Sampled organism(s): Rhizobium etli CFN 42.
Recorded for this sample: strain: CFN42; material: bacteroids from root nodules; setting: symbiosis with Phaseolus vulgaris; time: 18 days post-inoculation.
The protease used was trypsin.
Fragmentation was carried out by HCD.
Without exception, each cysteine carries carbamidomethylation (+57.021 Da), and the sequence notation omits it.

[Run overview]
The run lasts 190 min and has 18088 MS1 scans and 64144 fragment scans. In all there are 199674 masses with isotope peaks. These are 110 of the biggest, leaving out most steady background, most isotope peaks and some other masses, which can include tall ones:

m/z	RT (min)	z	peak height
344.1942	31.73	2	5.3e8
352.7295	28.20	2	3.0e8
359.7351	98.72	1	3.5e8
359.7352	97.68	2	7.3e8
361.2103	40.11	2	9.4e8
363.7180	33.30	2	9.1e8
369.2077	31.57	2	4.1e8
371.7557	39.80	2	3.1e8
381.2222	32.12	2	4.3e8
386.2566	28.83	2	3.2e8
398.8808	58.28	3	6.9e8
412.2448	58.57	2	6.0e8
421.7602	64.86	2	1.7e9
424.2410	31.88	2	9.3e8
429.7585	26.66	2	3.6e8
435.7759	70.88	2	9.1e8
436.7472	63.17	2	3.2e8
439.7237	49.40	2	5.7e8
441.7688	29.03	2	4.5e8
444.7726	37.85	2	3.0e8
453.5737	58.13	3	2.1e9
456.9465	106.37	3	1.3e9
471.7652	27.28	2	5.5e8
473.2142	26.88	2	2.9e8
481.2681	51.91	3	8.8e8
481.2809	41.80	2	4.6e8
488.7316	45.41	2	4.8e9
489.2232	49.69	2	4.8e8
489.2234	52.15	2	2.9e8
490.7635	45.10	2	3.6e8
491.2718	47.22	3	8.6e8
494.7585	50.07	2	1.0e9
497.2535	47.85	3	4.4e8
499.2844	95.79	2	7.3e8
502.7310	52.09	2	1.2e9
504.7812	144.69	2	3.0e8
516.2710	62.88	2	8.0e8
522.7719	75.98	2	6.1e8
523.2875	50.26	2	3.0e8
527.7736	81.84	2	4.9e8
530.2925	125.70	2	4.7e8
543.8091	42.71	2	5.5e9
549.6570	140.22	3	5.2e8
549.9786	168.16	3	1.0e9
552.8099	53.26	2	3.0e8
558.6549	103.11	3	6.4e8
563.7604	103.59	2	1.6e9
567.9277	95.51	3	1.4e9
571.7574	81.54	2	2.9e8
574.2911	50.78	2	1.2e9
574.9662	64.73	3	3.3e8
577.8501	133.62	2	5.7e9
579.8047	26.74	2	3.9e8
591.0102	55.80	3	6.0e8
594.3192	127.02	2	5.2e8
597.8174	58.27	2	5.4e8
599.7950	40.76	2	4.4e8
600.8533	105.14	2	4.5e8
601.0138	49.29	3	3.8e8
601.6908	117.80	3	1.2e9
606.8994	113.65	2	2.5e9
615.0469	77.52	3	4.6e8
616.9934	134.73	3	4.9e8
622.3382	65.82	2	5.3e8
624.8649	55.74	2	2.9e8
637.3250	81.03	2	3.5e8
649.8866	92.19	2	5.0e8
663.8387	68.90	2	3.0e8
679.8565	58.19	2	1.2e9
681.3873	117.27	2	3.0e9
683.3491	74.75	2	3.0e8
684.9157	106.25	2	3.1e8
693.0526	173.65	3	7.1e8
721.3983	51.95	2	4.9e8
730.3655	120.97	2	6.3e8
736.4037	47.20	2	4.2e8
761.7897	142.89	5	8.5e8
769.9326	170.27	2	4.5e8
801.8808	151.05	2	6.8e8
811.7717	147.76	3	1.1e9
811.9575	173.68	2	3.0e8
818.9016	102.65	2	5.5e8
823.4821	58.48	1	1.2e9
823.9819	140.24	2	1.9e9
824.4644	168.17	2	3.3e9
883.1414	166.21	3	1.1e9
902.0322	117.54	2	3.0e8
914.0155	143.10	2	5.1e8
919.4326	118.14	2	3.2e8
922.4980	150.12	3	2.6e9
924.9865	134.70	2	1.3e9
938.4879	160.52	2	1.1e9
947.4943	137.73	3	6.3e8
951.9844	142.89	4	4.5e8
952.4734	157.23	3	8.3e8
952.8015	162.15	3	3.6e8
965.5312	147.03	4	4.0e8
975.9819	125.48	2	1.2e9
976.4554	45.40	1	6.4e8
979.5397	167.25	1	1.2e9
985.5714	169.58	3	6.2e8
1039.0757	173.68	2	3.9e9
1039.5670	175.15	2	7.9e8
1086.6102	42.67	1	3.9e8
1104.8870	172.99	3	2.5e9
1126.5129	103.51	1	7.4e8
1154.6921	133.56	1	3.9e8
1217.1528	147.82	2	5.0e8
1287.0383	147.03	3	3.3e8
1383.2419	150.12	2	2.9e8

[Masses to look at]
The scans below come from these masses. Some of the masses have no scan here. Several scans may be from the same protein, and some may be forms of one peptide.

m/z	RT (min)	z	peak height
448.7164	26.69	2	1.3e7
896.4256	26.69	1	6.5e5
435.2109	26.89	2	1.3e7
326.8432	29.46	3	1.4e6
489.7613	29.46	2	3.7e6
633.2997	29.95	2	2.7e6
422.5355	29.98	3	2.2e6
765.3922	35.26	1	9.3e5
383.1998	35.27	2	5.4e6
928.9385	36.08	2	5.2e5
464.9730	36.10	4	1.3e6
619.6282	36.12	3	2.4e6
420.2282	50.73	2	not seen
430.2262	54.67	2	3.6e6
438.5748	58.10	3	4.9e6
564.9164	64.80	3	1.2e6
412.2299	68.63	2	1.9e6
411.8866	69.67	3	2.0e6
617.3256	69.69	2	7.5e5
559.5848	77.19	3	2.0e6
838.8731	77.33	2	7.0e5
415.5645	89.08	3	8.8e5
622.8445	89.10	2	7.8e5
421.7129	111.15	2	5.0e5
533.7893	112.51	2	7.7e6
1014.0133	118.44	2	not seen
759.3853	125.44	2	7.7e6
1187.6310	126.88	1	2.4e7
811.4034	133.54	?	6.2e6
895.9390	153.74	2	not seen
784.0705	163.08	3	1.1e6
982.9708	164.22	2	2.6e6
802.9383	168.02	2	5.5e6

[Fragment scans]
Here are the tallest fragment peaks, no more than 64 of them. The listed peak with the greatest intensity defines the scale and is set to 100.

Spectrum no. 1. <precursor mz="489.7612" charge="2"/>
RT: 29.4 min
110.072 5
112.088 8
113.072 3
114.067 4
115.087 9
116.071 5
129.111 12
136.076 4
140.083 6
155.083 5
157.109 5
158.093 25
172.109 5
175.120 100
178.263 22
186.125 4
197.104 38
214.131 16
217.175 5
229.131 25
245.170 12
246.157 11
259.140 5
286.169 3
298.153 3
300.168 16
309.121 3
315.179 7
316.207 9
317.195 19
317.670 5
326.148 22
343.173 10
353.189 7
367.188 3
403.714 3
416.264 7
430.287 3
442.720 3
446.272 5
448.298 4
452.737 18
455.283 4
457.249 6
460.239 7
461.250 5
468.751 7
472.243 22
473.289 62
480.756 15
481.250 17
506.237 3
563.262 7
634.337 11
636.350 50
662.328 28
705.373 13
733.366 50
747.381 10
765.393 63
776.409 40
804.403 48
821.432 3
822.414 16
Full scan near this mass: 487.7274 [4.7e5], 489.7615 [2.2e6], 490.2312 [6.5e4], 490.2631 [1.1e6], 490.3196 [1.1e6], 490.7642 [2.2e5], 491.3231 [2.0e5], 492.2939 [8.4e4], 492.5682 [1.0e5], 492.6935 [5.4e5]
Interpreted peaks: y1 = 175.120; y2 = 246.157; y3 = 317.195; y4 = 416.264; y5 = 473.289; y6 = 636.350; y7 = 765.393; y8²⁺ = 461.250; b2 = 214.131; b3 = 343.173; b4 = 506.237; b5 = 563.262; b6 = 662.328; b7 = 733.366; b7²⁺ = 367.188; b8 = 804.403; y1-H2O = 157.109; y1-NH3 = 158.093; y2-NH3 = 229.131; y3-NH3 = 300.168; y7-H2O = 747.381; y8-NH3²⁺ = 452.737; b2-NH3 = 197.104; b3-NH3 = 326.148; a3 = 315.179; a6 = 634.337; a7 = 705.373; a8 = 776.409; prec-H2O²⁺ = 480.756; prec-NH3²⁺ = 481.250; imm R-NH3 = 112.088; imm Y = 136.076
Match: GREYGVAAR
Confidence in the match: confident, 99%

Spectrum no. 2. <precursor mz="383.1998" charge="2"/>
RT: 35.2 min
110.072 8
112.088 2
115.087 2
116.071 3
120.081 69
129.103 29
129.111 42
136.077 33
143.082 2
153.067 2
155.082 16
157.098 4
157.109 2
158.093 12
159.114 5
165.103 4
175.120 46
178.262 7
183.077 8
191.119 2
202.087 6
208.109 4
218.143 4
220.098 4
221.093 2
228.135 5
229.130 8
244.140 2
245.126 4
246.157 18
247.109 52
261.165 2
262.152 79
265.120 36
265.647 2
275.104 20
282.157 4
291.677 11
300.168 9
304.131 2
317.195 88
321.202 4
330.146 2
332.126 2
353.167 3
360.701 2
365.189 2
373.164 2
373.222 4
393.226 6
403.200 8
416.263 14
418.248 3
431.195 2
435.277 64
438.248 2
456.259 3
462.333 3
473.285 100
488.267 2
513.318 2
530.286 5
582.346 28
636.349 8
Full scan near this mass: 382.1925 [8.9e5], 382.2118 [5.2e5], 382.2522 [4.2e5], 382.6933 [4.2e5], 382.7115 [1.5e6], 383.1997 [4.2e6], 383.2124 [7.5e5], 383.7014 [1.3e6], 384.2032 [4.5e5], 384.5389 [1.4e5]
Compared with scan 1, this peptide measures about 213.12 Da lighter. Recurring here: that scan's y1, y2, y3, y4, y5 and y6.
Interpreted peaks: y1 = 175.120; y2 = 246.157; y3 = 317.195; y4 = 416.263; y5 = 473.285; y6 = 636.349; y1-H2O = 157.109; y1-NH3 = 158.093; y2-NH3 = 229.130; y3-NH3 = 300.168; y5-NH3 = 456.259; b2-H2O = 275.104; b3-H2O = 332.126; b4-H2O = 431.195; a2 = 265.120; internal AA-CO = 115.087; internal GV-CO = 129.103; internal AA = 143.082; internal GV = 157.098; internal YG = 221.093; internal GVA = 228.135; imm R-NH3 = 112.088; imm Y = 136.077
Match: EYGVAAR
Confidence in the match: confident, 99%

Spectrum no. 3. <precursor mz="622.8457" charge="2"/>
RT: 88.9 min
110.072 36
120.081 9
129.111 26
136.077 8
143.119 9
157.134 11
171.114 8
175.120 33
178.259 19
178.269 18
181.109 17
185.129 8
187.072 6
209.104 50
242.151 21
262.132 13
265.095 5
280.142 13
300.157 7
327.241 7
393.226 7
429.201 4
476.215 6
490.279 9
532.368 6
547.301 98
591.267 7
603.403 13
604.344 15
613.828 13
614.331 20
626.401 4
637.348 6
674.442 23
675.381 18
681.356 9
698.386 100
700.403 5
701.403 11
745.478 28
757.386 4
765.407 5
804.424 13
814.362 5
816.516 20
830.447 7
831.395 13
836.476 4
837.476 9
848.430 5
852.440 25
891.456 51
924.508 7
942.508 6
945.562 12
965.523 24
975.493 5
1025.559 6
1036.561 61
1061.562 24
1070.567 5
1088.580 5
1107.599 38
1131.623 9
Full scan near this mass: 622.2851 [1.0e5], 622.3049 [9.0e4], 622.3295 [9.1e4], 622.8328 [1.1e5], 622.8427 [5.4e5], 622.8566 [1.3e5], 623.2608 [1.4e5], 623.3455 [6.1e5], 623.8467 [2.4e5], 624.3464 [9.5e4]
Interpreted peaks: y1 = 175.120; y4 = 547.301; y8 = 975.493; y9 = 1088.580; b6 = 698.386; b8 = 942.508; b9 = 1070.567; b6-NH3 = 681.356; prec-NH3²⁺ = 614.331; internal LAED = 429.201; imm F = 120.081
Match: RLLAEDPFQR
Confidence in the match: probable, 95%
Probable co-eluting peptide: ALGLSEAGSATIR/2 at m/z 623.35, with b2 = 185.129; b3 = 242.151; y6 = 604.344; y7 = 675.381; y8 = 804.424; y9 = 891.456; y11 = 1061.562

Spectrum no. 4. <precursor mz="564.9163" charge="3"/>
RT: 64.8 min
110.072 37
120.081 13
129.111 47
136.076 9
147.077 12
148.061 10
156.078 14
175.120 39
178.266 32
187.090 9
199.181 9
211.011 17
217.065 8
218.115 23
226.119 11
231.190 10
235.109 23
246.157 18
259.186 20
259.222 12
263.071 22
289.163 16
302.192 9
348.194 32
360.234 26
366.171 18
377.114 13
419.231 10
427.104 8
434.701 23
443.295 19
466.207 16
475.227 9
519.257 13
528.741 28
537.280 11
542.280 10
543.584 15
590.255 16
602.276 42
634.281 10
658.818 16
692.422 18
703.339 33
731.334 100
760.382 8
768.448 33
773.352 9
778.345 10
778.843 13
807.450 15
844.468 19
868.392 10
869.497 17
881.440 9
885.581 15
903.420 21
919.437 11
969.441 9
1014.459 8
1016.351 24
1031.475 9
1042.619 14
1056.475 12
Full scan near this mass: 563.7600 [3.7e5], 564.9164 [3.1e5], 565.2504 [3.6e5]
Interpreted peaks: y1 = 175.120; y2 = 289.163; y4 = 519.257; y5 = 634.281; y6 = 731.334; y6²⁺ = 366.171; y7 = 868.392; y7²⁺ = 434.701; y8 = 969.441; y9 = 1056.475; y9²⁺ = 528.741; y10²⁺ = 602.276; y11²⁺ = 658.818; y13²⁺ = 773.352; b2 = 263.071; b3 = 377.114; prec-CH4SO³⁺ = 543.584; internal LFS = 348.194; imm H = 110.072; imm F = 120.081
Match: M[+15.9949]DNLFSTHPDTENR
Confidence in the match: confident, 99%

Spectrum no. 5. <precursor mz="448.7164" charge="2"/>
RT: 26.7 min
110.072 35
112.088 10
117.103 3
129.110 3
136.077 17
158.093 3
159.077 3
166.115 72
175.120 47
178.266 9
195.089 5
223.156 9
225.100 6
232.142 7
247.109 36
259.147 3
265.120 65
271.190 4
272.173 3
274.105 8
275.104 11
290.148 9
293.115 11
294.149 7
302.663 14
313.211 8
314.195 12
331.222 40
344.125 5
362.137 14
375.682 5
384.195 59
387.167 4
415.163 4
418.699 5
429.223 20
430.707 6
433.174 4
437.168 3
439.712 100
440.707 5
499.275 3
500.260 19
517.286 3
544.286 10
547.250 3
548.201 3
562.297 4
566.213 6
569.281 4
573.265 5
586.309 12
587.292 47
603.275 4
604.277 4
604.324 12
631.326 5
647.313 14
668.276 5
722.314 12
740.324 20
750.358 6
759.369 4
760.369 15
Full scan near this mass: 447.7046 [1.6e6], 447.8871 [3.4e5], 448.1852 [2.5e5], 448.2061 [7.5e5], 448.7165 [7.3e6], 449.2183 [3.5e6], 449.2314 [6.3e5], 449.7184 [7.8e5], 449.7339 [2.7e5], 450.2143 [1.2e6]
Interpreted peaks: y1 = 175.120; y2 = 331.222; y4 = 517.286; y4²⁺ = 259.147; y5 = 604.324; y5²⁺ = 302.663; y6²⁺ = 384.195; b2 = 293.115; b5 = 566.213; b6 = 722.314; y1-NH3 = 158.093; y2-H2O = 313.211; y2-NH3 = 314.195; y3-NH3 = 429.223; y4-H2O = 499.275; y4-NH3 = 500.260; y5-H2O = 586.309; y5-NH3 = 587.292; y5-NH3²⁺ = 294.149; y6-NH3 = 750.358; y6-NH3²⁺ = 375.682; b2-H2O = 275.104; b3-H2O = 362.137; b4-H2O = 433.174; b5-H2O = 548.201; a2 = 265.120; prec-H2O²⁺ = 439.712; internal SA = 159.077; internal SAD = 274.105; internal YSAD = 437.168; imm R-NH3 = 112.088; imm Y = 136.077
Match: EYSADRR
Confidence in the match: confident, 99%

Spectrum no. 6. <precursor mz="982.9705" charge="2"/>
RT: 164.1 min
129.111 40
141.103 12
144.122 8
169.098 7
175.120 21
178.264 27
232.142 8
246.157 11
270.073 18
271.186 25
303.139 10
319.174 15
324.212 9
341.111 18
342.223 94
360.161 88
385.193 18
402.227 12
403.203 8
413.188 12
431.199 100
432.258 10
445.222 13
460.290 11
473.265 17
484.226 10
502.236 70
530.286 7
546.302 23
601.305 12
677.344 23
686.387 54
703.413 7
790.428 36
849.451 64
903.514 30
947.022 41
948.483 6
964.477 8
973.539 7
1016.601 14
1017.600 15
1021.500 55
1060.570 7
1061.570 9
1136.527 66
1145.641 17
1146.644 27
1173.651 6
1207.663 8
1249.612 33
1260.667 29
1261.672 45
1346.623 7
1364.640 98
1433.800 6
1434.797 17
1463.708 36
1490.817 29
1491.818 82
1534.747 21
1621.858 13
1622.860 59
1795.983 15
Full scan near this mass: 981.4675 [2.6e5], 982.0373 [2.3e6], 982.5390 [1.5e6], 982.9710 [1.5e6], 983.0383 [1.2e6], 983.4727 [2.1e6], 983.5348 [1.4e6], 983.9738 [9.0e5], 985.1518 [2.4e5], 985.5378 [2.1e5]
Interpreted peaks: -
Match: unassigned

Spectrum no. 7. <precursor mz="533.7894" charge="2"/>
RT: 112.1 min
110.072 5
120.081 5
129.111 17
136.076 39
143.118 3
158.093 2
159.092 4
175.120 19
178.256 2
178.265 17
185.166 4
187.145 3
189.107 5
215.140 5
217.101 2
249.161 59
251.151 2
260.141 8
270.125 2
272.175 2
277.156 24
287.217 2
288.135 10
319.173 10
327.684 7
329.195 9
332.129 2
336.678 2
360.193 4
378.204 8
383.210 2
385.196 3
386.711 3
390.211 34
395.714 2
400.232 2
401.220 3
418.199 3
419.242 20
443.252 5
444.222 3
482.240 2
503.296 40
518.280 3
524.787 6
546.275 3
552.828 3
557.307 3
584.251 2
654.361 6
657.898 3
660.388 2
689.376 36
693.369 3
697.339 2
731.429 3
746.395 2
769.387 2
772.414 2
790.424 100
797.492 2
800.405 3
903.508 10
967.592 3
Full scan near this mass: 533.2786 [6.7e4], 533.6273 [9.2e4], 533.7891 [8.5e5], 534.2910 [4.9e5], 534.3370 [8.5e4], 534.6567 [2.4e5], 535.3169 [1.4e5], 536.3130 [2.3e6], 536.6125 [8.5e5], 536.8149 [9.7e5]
Interpreted peaks: y1 = 175.120; y3 = 319.173; y4 = 390.211; y5 = 503.296; y6 = 689.376; y7 = 790.424; y7²⁺ = 395.714; y8 = 903.508; b2 = 277.156; b3 = 378.204; y1-NH3 = 158.093; y6-NH3²⁺ = 336.678; y7-H2O = 772.414; y7-H2O²⁺ = 386.711; y8-H2O²⁺ = 443.252; b3-H2O = 360.193; b4-H2O = 546.275; a2 = 249.161; prec-H2O²⁺ = 524.787; internal LT-CO = 187.145; internal LT = 215.140; internal TW-CO = 260.141; internal TW-H2O = 270.125; internal TW = 288.135; internal LTW-H2O = 383.210; internal LTW = 401.220; imm Y = 136.076; imm W = 159.092
Match: YLTWLAGSR
Confidence in the match: confident, 99%

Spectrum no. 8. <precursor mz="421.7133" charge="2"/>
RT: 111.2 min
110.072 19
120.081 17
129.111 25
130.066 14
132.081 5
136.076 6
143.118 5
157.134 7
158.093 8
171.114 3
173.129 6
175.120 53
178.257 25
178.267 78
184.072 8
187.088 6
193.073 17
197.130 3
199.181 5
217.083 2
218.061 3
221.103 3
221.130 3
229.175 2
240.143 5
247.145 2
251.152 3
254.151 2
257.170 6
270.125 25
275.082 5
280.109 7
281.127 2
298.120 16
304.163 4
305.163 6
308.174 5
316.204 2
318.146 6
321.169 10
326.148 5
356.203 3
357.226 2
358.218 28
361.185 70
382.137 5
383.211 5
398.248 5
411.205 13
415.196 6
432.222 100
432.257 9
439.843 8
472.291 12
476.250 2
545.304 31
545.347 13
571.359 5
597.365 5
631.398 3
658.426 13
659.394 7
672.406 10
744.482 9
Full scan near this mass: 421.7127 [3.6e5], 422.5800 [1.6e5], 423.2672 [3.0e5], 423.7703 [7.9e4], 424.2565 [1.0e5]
Interpreted peaks: y1 = 175.120; y2 = 304.163; y3 = 361.185; y4 = 432.222; y5 = 545.304; b2 = 298.120; b3 = 411.205; y1-NH3 = 158.093; y4-NH3 = 415.196; b2-H2O = 280.109; a2 = 270.125; a3 = 383.211
Match: [-17.0265]-QWLAGER
Confidence in the match: confident, 99%

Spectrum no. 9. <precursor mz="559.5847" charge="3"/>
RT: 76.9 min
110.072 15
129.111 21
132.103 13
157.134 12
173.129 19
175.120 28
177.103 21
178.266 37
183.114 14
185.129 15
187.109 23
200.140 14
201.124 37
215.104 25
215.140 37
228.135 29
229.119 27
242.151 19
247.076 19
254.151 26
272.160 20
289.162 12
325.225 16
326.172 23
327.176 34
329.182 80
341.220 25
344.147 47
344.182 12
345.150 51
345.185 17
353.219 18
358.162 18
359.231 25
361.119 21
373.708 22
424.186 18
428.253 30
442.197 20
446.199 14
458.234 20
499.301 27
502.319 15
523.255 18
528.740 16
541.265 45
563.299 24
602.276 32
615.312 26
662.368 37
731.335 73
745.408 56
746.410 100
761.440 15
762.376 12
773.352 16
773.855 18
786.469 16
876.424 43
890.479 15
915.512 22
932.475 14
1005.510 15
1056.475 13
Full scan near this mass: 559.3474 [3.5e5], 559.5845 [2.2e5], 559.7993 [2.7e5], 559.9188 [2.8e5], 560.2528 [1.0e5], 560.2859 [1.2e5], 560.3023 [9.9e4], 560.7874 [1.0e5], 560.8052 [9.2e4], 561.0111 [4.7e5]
Compared with scan 4, the neutral mass is about 15.99 Da lighter. Shared peaks include scan 4's y1, y2, y6, y9, y9²⁺, y10²⁺ and y13²⁺. Shifted by that mass: scan 4's b2 to 247.076, b3 to 361.119.
Interpreted peaks: y1 = 175.120; y2 = 289.162; y6 = 731.335; y9 = 1056.475; y9²⁺ = 528.740; y10²⁺ = 602.276; y13²⁺ = 773.352; b2 = 247.076; b3 = 361.119; imm H = 110.072; y13²⁺ iso1 = 773.855
Match: MDNLFSTHPDTENR
Confidence in the match: probable, 90%
Probable co-eluting peptide: LDEVVQM[+15.9949]IR/2 at m/z 559.80, with b2 = 229.119; b3 = 358.162; y4 = 563.299; y5 = 662.368; y6 = 761.440; y7 = 890.479; y8 = 1005.510

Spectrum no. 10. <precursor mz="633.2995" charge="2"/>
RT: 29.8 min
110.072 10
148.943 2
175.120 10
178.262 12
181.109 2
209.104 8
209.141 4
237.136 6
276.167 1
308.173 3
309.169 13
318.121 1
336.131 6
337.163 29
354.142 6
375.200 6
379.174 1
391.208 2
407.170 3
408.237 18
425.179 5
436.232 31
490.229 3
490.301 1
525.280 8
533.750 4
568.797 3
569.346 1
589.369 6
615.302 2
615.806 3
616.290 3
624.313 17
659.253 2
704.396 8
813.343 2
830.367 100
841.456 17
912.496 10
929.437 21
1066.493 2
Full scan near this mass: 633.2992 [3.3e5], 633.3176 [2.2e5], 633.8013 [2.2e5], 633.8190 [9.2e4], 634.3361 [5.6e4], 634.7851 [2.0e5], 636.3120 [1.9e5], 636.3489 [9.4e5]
Interpreted peaks: y1 = 175.120; y3 = 375.200; y4 = 490.229; y7 = 830.367; y8 = 929.437; y9 = 1066.493; y9²⁺ = 533.750; b4 = 337.163; b5 = 436.232; y7-NH3 = 813.343; y7-NH3²⁺ = 407.170; a4 = 309.169; a5 = 408.237; internal AH-CO = 181.109; internal AH = 209.104; internal HV-CO = 209.141; internal HV = 237.136; internal AHV = 308.173; imm H = 110.072
Match: GAAHVPNEDAER
Confidence in the match: confident, 98%
Probable co-eluting peptide: ESHAHDVTITR/2 at m/z 633.32, with y2 = 276.167; b3 = 354.142; b4 = 425.179; y4 = 490.301; y5 = 589.369; y6 = 704.396; y7 = 841.456; y8 = 912.496

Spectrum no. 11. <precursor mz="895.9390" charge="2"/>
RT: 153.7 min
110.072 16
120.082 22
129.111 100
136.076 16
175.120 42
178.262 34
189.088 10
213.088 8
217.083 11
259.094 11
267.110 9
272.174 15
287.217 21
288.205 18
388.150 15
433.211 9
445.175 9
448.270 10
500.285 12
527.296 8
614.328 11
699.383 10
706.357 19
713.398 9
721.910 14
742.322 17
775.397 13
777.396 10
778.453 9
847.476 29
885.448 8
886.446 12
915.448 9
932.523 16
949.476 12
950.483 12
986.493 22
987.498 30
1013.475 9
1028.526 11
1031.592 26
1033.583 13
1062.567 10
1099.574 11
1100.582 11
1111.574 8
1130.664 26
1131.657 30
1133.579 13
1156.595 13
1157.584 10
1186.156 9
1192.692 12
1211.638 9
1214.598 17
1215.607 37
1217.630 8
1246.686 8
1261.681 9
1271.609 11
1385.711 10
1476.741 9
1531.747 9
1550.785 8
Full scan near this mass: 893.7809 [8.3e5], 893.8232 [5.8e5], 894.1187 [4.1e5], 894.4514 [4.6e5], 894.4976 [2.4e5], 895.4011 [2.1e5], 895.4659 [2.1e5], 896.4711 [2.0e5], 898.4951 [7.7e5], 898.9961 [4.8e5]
Interpreted peaks: y1 = 175.120; y2 = 288.205; y4 = 500.285; y6 = 699.383; y8 = 885.448; y9 = 986.493; y10 = 1099.574; y11 = 1214.598; b2 = 259.094; b3-H2O = 388.150; b4-H2O = 445.175; internal FGID = 433.211; imm F = 120.082; y8 iso1 = 886.446; y9 iso1 = 987.498; y10 iso1 = 1100.582; y11 iso1 = 1215.607
Match: EEFGIDITADAQPDLR at M+1
Confidence in the match: confident, 99%

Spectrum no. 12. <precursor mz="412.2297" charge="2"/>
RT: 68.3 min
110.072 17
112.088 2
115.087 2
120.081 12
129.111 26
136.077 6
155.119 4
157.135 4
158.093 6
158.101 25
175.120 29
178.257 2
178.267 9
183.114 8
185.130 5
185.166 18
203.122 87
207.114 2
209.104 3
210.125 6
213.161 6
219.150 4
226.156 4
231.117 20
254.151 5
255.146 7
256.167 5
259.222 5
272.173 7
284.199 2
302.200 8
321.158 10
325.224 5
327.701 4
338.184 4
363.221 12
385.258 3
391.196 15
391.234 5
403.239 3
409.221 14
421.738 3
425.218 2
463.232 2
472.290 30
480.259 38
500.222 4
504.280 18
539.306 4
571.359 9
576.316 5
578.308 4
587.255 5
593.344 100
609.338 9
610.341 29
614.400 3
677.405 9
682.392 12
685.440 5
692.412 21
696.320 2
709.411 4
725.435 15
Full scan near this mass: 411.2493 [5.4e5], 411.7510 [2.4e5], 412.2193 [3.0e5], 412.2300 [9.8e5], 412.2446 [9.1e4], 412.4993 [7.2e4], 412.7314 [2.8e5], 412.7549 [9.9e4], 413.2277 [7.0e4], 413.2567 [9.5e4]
Interpreted peaks: y1 = 175.120; y2 = 338.184; y3 = 409.221; y4 = 480.259; y5 = 593.344; y6 = 692.412; b2 = 231.117; y1-NH3 = 158.093; y2-NH3 = 321.158; y4-NH3 = 463.232; y5-NH3 = 576.316; a2 = 203.122; internal LA-CO = 157.135; internal LA = 185.130; internal VL-CO = 185.166; internal VL = 213.161; internal LAA = 256.167; internal VLA = 284.199; imm R-NH3 = 112.088; imm Y = 136.077
Match: MVLAAYR
Confidence in the match: confident, 99%

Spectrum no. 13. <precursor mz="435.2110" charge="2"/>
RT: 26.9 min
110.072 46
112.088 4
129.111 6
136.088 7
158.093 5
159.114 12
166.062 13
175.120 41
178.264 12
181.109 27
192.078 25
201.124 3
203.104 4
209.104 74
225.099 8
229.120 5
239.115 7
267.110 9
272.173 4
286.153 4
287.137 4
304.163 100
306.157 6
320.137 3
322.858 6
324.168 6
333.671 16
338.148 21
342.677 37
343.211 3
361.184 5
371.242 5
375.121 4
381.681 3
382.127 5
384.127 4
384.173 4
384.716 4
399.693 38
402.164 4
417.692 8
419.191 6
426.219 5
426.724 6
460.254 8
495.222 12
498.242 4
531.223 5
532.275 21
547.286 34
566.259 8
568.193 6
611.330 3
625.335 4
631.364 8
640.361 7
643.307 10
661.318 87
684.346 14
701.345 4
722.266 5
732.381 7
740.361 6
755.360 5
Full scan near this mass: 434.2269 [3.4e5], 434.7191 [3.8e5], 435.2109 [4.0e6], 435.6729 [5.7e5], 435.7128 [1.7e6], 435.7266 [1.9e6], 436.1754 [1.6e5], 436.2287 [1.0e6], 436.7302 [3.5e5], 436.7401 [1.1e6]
Interpreted peaks: y1 = 175.120; y2 = 304.163; y3 = 419.191; y4 = 532.275; y5 = 661.318; y6²⁺ = 399.693; b2 = 209.104; b3 = 338.148; b5 = 566.259; y1-NH3 = 158.093; y2-H2O = 286.153; y2-NH3 = 287.137; y3-NH3 = 402.164; y5-H2O = 643.307; b3-H2O = 320.137; a2 = 181.109; internal ID-CO = 201.124; internal ID = 229.120; internal HE-CO = 239.115; internal HE = 267.110; internal HEID = 495.222; imm H = 110.072; imm R-NH3 = 112.088
Match: AHEIDER
Confidence in the match: confident, 99%

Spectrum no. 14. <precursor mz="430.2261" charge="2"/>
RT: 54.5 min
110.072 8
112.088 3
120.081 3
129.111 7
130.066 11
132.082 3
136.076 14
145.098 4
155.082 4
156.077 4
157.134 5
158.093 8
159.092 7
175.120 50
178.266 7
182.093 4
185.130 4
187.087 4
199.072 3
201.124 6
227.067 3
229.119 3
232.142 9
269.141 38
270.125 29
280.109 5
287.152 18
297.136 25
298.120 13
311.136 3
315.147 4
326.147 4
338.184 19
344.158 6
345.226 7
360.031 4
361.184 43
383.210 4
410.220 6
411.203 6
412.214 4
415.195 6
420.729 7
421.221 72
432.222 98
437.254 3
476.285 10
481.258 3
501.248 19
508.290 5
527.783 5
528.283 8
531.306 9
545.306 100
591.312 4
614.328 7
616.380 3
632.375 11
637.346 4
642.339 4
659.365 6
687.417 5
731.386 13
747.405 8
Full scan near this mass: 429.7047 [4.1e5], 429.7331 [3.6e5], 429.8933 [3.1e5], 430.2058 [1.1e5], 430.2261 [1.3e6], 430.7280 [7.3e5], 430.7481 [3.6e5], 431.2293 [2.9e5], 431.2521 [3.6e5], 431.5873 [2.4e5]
Against scan 8, the neutral mass is about 17.03 Da heavier. The peaks in common include that scan's y1, y3, y4 and y5. Moved by the same mass: scan 8's b2 to 315.147.
Interpreted peaks: y1 = 175.120; y3 = 361.184; y4 = 432.222; y5 = 545.306; y6 = 731.386; b2 = 315.147; y1-NH3 = 158.093; y3-NH3 = 344.158; y4-NH3 = 415.195; y5-NH3 = 528.283; b2-H2O = 297.136; b2-NH3 = 298.120; b3-H2O = 410.220; b3-NH3 = 411.203; b4-H2O = 481.258; a2 = 287.152; prec-H2O²⁺ = 421.221; internal LA-CO = 157.134; internal LA = 185.130; imm R-NH3 = 112.088; imm W = 159.092
Match: QWLAGER
Confidence in the match: confident, 99%

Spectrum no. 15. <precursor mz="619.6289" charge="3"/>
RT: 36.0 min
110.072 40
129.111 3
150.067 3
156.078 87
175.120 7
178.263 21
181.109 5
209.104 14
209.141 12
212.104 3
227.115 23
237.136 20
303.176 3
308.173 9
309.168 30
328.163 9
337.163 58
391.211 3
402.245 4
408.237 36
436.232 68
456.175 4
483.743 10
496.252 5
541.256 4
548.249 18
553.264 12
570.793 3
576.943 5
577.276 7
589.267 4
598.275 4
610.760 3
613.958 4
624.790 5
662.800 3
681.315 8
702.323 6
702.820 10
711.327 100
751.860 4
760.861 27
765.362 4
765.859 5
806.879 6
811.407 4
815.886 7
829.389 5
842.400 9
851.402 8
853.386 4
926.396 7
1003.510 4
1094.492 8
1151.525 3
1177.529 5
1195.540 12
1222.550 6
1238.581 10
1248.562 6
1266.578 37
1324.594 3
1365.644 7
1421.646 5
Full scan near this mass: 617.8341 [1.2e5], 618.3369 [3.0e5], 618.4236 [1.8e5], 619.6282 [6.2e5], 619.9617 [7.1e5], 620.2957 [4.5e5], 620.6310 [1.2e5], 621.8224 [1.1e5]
Against scan 10, this peptide measures about 591.28 Da heavier. Shared peaks include scan 10's b4 and b5. Moved by the same mass, divided by the ion's charge: that scan's y7 to 1421.646 (y13 here), y9²⁺ to 829.389 (y15²⁺ here).
Interpreted peaks: y1 = 156.078; y2 = 227.115; y3 = 328.163; y5 = 496.252; y9²⁺ = 483.743; y10²⁺ = 541.256; y12 = 1324.594; y12²⁺ = 662.800; y13 = 1421.646; y13²⁺ = 711.327; y14²⁺ = 760.861; y15²⁺ = 829.389; y15³⁺ = 553.264; y16³⁺ = 576.943; b4 = 337.163; b5 = 436.232; b13²⁺ = 681.315; b15²⁺ = 765.362; b16²⁺ = 815.886; b17²⁺ = 851.402; y2-H2O = 209.104; y13-H2O²⁺ = 702.323; y13-NH3²⁺ = 702.820; y14-H2O²⁺ = 751.860; b16-H2O²⁺ = 806.879; b17-H2O²⁺ = 842.400; a4 = 309.168; a5 = 408.237; prec-NH3³⁺ = 613.958; internal HV-CO = 209.141; internal PN = 212.104; internal HV = 237.136; internal AHV = 308.173; internal PNED = 456.175; imm H = 110.072; y16³⁺ iso1 = 577.276; b15²⁺ iso1 = 765.859
Match: GAAHVPNEDAERNPATAH
Confidence in the match: confident, 98%

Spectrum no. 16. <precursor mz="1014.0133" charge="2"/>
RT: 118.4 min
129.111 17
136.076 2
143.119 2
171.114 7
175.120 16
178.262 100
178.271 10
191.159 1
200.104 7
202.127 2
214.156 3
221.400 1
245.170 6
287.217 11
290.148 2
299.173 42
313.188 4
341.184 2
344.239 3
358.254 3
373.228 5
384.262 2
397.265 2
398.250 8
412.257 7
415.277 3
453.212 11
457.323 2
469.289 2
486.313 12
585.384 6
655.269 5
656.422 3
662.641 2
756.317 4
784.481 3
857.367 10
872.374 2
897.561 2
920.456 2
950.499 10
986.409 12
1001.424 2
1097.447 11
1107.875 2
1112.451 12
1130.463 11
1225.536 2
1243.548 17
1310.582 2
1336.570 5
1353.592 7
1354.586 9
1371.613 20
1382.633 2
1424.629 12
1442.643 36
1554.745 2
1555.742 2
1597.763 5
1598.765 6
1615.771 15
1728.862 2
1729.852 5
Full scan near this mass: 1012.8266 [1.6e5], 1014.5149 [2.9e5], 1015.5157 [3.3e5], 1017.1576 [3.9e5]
Interpreted peaks: -
Match: no confident match

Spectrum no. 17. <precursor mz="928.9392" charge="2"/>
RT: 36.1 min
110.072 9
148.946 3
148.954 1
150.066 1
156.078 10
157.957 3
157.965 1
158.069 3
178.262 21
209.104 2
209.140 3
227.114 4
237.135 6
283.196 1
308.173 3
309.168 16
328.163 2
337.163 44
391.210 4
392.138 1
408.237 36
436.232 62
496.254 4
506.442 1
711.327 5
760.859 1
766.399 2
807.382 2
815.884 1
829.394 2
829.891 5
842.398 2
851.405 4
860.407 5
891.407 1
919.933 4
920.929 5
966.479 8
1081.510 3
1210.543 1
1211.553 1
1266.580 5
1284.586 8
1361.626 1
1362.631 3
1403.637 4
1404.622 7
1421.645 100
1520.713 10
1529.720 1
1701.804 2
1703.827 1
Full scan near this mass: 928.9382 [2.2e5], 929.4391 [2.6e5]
Same neutral mass as scan 15, in a different charge state and at about the same time. Shared peaks include that scan's y1, y2, y3, y5, y13, y13²⁺, y14²⁺ and y15²⁺.
Interpreted peaks: y1 = 156.078; y2 = 227.114; y3 = 328.163; y5 = 496.254; y7 = 766.399; y9 = 966.479; y10 = 1081.510; y11 = 1210.543; y13 = 1421.645; y13²⁺ = 711.327; y14 = 1520.713; y14²⁺ = 760.859; y15²⁺ = 829.394; b4 = 337.163; b5 = 436.232; b9 = 891.407; b13 = 1361.626; b15 = 1529.720; b16²⁺ = 815.884; b17 = 1701.804; b17²⁺ = 851.405; y2-H2O = 209.104; y13-H2O = 1403.637; y13-NH3 = 1404.622; b17-H2O²⁺ = 842.398; a4 = 309.168; a5 = 408.237; prec-H2O²⁺ = 919.933; internal HV-CO = 209.140; internal HV = 237.135; internal AHV = 308.173; imm H = 110.072; y11 iso1 = 1211.553
Match: GAAHVPNEDAERNPATAH
Confidence in the match: confident, 99%

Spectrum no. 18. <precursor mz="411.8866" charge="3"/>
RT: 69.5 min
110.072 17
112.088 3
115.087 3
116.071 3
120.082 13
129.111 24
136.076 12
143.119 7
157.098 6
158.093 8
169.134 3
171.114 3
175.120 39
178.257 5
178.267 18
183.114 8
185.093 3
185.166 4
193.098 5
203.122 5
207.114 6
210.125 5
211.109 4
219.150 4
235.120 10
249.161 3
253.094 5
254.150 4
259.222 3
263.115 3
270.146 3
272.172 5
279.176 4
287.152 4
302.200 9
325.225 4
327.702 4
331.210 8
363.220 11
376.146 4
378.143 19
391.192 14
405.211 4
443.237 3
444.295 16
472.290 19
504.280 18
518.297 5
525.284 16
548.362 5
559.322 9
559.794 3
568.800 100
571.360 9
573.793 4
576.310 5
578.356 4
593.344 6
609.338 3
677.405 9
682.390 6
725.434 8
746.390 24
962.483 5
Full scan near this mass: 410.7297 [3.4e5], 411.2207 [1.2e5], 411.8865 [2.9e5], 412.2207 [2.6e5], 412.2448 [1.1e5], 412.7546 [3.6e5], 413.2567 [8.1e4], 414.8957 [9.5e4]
Interpreted peaks: y1 = 175.120; y3 = 405.211; y4 = 518.297; y6 = 746.390; y8²⁺ = 525.284; y9²⁺ = 568.800; b2 = 185.093; y1-NH3 = 158.093; y7-NH3²⁺ = 443.237; y9-H2O²⁺ = 559.794; a2 = 157.098; imm R-NH3 = 112.088; imm F = 120.082
Match: PSFRPMLTER
Confidence in the match: confident, 99%

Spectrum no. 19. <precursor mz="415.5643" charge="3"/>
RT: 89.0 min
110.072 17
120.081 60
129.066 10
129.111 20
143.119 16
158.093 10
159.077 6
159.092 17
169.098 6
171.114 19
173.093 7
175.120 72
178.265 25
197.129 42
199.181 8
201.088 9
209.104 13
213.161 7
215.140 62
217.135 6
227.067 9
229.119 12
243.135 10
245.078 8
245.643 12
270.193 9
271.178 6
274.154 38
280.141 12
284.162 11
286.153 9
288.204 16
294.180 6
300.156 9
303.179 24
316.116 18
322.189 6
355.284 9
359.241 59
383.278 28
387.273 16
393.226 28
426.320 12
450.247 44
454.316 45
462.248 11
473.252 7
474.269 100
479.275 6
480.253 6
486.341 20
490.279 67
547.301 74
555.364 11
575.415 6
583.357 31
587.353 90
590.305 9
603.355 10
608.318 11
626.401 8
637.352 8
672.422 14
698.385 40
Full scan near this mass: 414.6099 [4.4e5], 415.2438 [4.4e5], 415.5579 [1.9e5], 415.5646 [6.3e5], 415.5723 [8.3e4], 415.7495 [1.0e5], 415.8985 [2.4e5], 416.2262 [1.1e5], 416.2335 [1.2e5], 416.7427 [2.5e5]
Same neutral mass as scan 3, at another charge and at about the same time. Recurring here: scan 3's b6, y1 and y4.
Interpreted peaks: y1 = 175.120; y2 = 303.179; y3 = 450.247; y4 = 547.301; y4²⁺ = 274.154; b2 = 270.193; b3 = 383.278; b4 = 454.316; b5 = 583.357; b6 = 698.385; y1-NH3 = 158.093; y2-NH3 = 286.153; a3 = 355.284; a4 = 426.320; a5 = 555.364; internal AED = 316.116; imm F = 120.081
Match: RLLAEDPFQR
Confidence in the match: confident, 99%

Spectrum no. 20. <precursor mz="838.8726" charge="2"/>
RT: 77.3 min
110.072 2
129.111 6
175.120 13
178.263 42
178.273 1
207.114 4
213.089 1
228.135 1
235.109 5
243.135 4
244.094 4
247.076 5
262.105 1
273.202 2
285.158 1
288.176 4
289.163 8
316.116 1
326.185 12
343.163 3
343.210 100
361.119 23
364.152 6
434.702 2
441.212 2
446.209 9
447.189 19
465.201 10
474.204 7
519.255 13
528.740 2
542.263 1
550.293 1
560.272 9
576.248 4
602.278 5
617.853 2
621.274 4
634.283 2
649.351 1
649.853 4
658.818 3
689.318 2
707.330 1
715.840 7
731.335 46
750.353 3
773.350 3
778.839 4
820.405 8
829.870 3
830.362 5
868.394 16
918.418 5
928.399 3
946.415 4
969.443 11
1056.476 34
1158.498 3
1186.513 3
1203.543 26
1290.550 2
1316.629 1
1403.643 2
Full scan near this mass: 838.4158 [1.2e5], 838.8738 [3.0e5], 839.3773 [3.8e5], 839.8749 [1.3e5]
Same neutral mass as scan 9, at another charge and at about the same time. Shared peaks include that scan's b3, y1, y2, y6, y9, y9²⁺, y10²⁺ and y13²⁺.
Interpreted peaks: y1 = 175.120; y2 = 289.163; y4 = 519.255; y5 = 634.283; y6 = 731.335; y7 = 868.394; y7²⁺ = 434.702; y8 = 969.443; y9 = 1056.476; y9²⁺ = 528.740; y10 = 1203.543; y10²⁺ = 602.278; y11 = 1316.629; y11²⁺ = 658.818; y12²⁺ = 715.840; y13²⁺ = 773.350; b2 = 247.076; b3 = 361.119; b4 = 474.204; b5 = 621.274; b8 = 946.415; b10 = 1158.498; y10-NH3 = 1186.513; y12-NH3²⁺ = 707.330; b8-H2O = 928.399; b8-NH3²⁺ = 465.201; a4 = 446.209; a8 = 918.418; prec-H2O²⁺ = 829.870; prec-NH3²⁺ = 830.362; internal FS-CO = 207.114; internal PD = 213.089; internal NL = 228.135; internal FS = 235.109; internal EN = 244.094; internal DNL = 343.163; imm H = 110.072
Match: MDNLFSTHPDTENR
Confidence in the match: confident, 99%

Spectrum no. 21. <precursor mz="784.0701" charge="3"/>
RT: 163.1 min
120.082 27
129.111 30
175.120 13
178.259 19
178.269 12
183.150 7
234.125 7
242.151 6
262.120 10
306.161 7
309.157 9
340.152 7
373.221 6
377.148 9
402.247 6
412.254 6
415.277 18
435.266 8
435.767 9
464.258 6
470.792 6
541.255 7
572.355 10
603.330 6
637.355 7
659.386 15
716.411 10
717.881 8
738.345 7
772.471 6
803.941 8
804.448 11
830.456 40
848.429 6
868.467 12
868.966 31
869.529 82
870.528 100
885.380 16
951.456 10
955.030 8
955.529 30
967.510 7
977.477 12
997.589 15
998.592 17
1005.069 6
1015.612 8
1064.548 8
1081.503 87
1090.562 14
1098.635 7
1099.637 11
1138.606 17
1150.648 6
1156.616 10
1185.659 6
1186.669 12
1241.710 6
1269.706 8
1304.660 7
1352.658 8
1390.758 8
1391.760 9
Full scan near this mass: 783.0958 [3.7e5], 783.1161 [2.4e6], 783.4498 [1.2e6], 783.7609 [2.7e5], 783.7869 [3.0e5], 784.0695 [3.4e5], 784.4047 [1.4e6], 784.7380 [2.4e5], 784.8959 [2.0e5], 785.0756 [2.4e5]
Interpreted peaks: y1 = 175.120; y2 = 306.161; y7 = 885.380; y9 = 1081.503; y9²⁺ = 541.255; y12 = 1352.658; b5 = 603.330; b6 = 716.411; b7 = 830.456; b8²⁺ = 464.258; b11 = 1156.616; b12 = 1269.706; b11-H2O = 1138.606; a12 = 1241.710; internal LALN = 412.254; imm F = 120.082
Match: RDFLALNPAGTLPVYVDDSMR
Confidence in the match: confident, 99%

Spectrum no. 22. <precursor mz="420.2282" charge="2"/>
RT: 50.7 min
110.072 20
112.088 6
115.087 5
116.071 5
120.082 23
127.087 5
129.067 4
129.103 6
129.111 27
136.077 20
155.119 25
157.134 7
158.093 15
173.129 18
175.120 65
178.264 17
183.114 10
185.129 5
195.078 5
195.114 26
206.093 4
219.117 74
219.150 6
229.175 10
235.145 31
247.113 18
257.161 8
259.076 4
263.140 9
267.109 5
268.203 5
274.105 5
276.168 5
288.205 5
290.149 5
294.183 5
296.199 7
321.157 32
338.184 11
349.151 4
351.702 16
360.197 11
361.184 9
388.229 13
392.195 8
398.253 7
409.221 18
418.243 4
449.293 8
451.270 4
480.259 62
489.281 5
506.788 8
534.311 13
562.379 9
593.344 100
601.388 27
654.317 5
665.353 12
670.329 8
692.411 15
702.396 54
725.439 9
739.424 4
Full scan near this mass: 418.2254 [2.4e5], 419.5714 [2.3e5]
Compared with scan 12, this peptide measures about 16.00 Da heavier. The peaks in common include that scan's y1, y2, y3, y4, y5 and y6. Shifted by that mass: that scan's b2 to 247.113.
Interpreted peaks: y1 = 175.120; y2 = 338.184; y3 = 409.221; y4 = 480.259; y5 = 593.344; y6 = 692.411; b2 = 247.113; b3 = 360.197; y1-NH3 = 158.093; y2-NH3 = 321.157; y3-NH3 = 392.195; b2-CH4SO = 183.114; b3-CH4SO = 296.199; a2 = 219.117; prec-CH4SO²⁺ = 388.229; internal LA-CO = 157.134; internal LA = 185.129; imm R-NH3 = 112.088; imm Y = 136.077
Match: M[+15.9949]VLAAYR
Confidence in the match: confident, 99%

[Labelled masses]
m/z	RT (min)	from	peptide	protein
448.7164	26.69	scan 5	EYSADRR	htpX
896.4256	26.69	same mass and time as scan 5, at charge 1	EYSADRR	htpX
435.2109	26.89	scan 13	AHEIDER	htpX
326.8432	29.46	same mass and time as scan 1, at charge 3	GREYGVAAR	Probable acetyltransferase protein (Q2KBM6)
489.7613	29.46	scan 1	GREYGVAAR	Probable acetyltransferase protein (Q2KBM6)
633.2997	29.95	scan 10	GAAHVPNEDAER	htpX
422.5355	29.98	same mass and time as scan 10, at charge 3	GAAHVPNEDAER	htpX
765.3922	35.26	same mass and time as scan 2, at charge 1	EYGVAAR	Probable acetyltransferase protein (Q2KBM6)
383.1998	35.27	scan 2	EYGVAAR	Probable acetyltransferase protein (Q2KBM6)
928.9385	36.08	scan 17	GAAHVPNEDAERNPATAH	htpX
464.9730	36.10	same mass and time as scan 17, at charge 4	GAAHVPNEDAERNPATAH	htpX
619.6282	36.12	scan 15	GAAHVPNEDAERNPATAH	htpX
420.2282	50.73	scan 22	M[+15.9949]VLAAYR	htpX
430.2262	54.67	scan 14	QWLAGER	gstch2
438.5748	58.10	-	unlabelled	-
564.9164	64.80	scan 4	M[+15.9949]DNLFSTHPDTENR	htpX
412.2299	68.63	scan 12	MVLAAYR	htpX
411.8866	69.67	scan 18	PSFRPMLTER	gstch2
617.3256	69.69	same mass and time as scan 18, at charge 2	PSFRPMLTER	gstch2
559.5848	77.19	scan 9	MDNLFSTHPDTENR	htpX
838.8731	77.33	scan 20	MDNLFSTHPDTENR	htpX
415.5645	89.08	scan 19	RLLAEDPFQR	gstch2
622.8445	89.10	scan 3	RLLAEDPFQR	gstch2
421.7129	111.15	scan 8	[-17.0265]-QWLAGER	gstch2
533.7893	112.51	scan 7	YLTWLAGSR	gstch2
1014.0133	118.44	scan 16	unlabelled	-
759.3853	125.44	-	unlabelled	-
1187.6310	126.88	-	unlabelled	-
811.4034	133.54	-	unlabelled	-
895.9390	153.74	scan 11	EEFGIDITADAQPDLR at M+1	Probable acetyltransferase protein (Q2KBM6)
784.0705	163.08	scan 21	RDFLALNPAGTLPVYVDDSMR	gstch2
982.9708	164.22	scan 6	unlabelled	-
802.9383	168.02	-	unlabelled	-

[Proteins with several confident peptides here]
- Scans 1, 2 and 11: 3 peptides of Probable acetyltransferase protein (RHE_CH00949, Q2KBM6). These scans cover residues 27-42 and 91-99 of its 163 residues.
- Scans 3, 7, 8, 14, 18, 19 and 21: 5 peptides of Glutathione S-transferase protein (gstch2, Q2KDF5). These scans cover residues 39-59, 83-92, 151-166 and 206-215 of its 230 residues.
- Scans 4, 5, 9, 10, 12, 13, 15, 17, 20 and 22: 6 peptides of Protease HtpX homolog (htpX, Q2K2T3). These scans cover residues 51-64, 202-208, 229-246 and 258-271 of its 318 residues.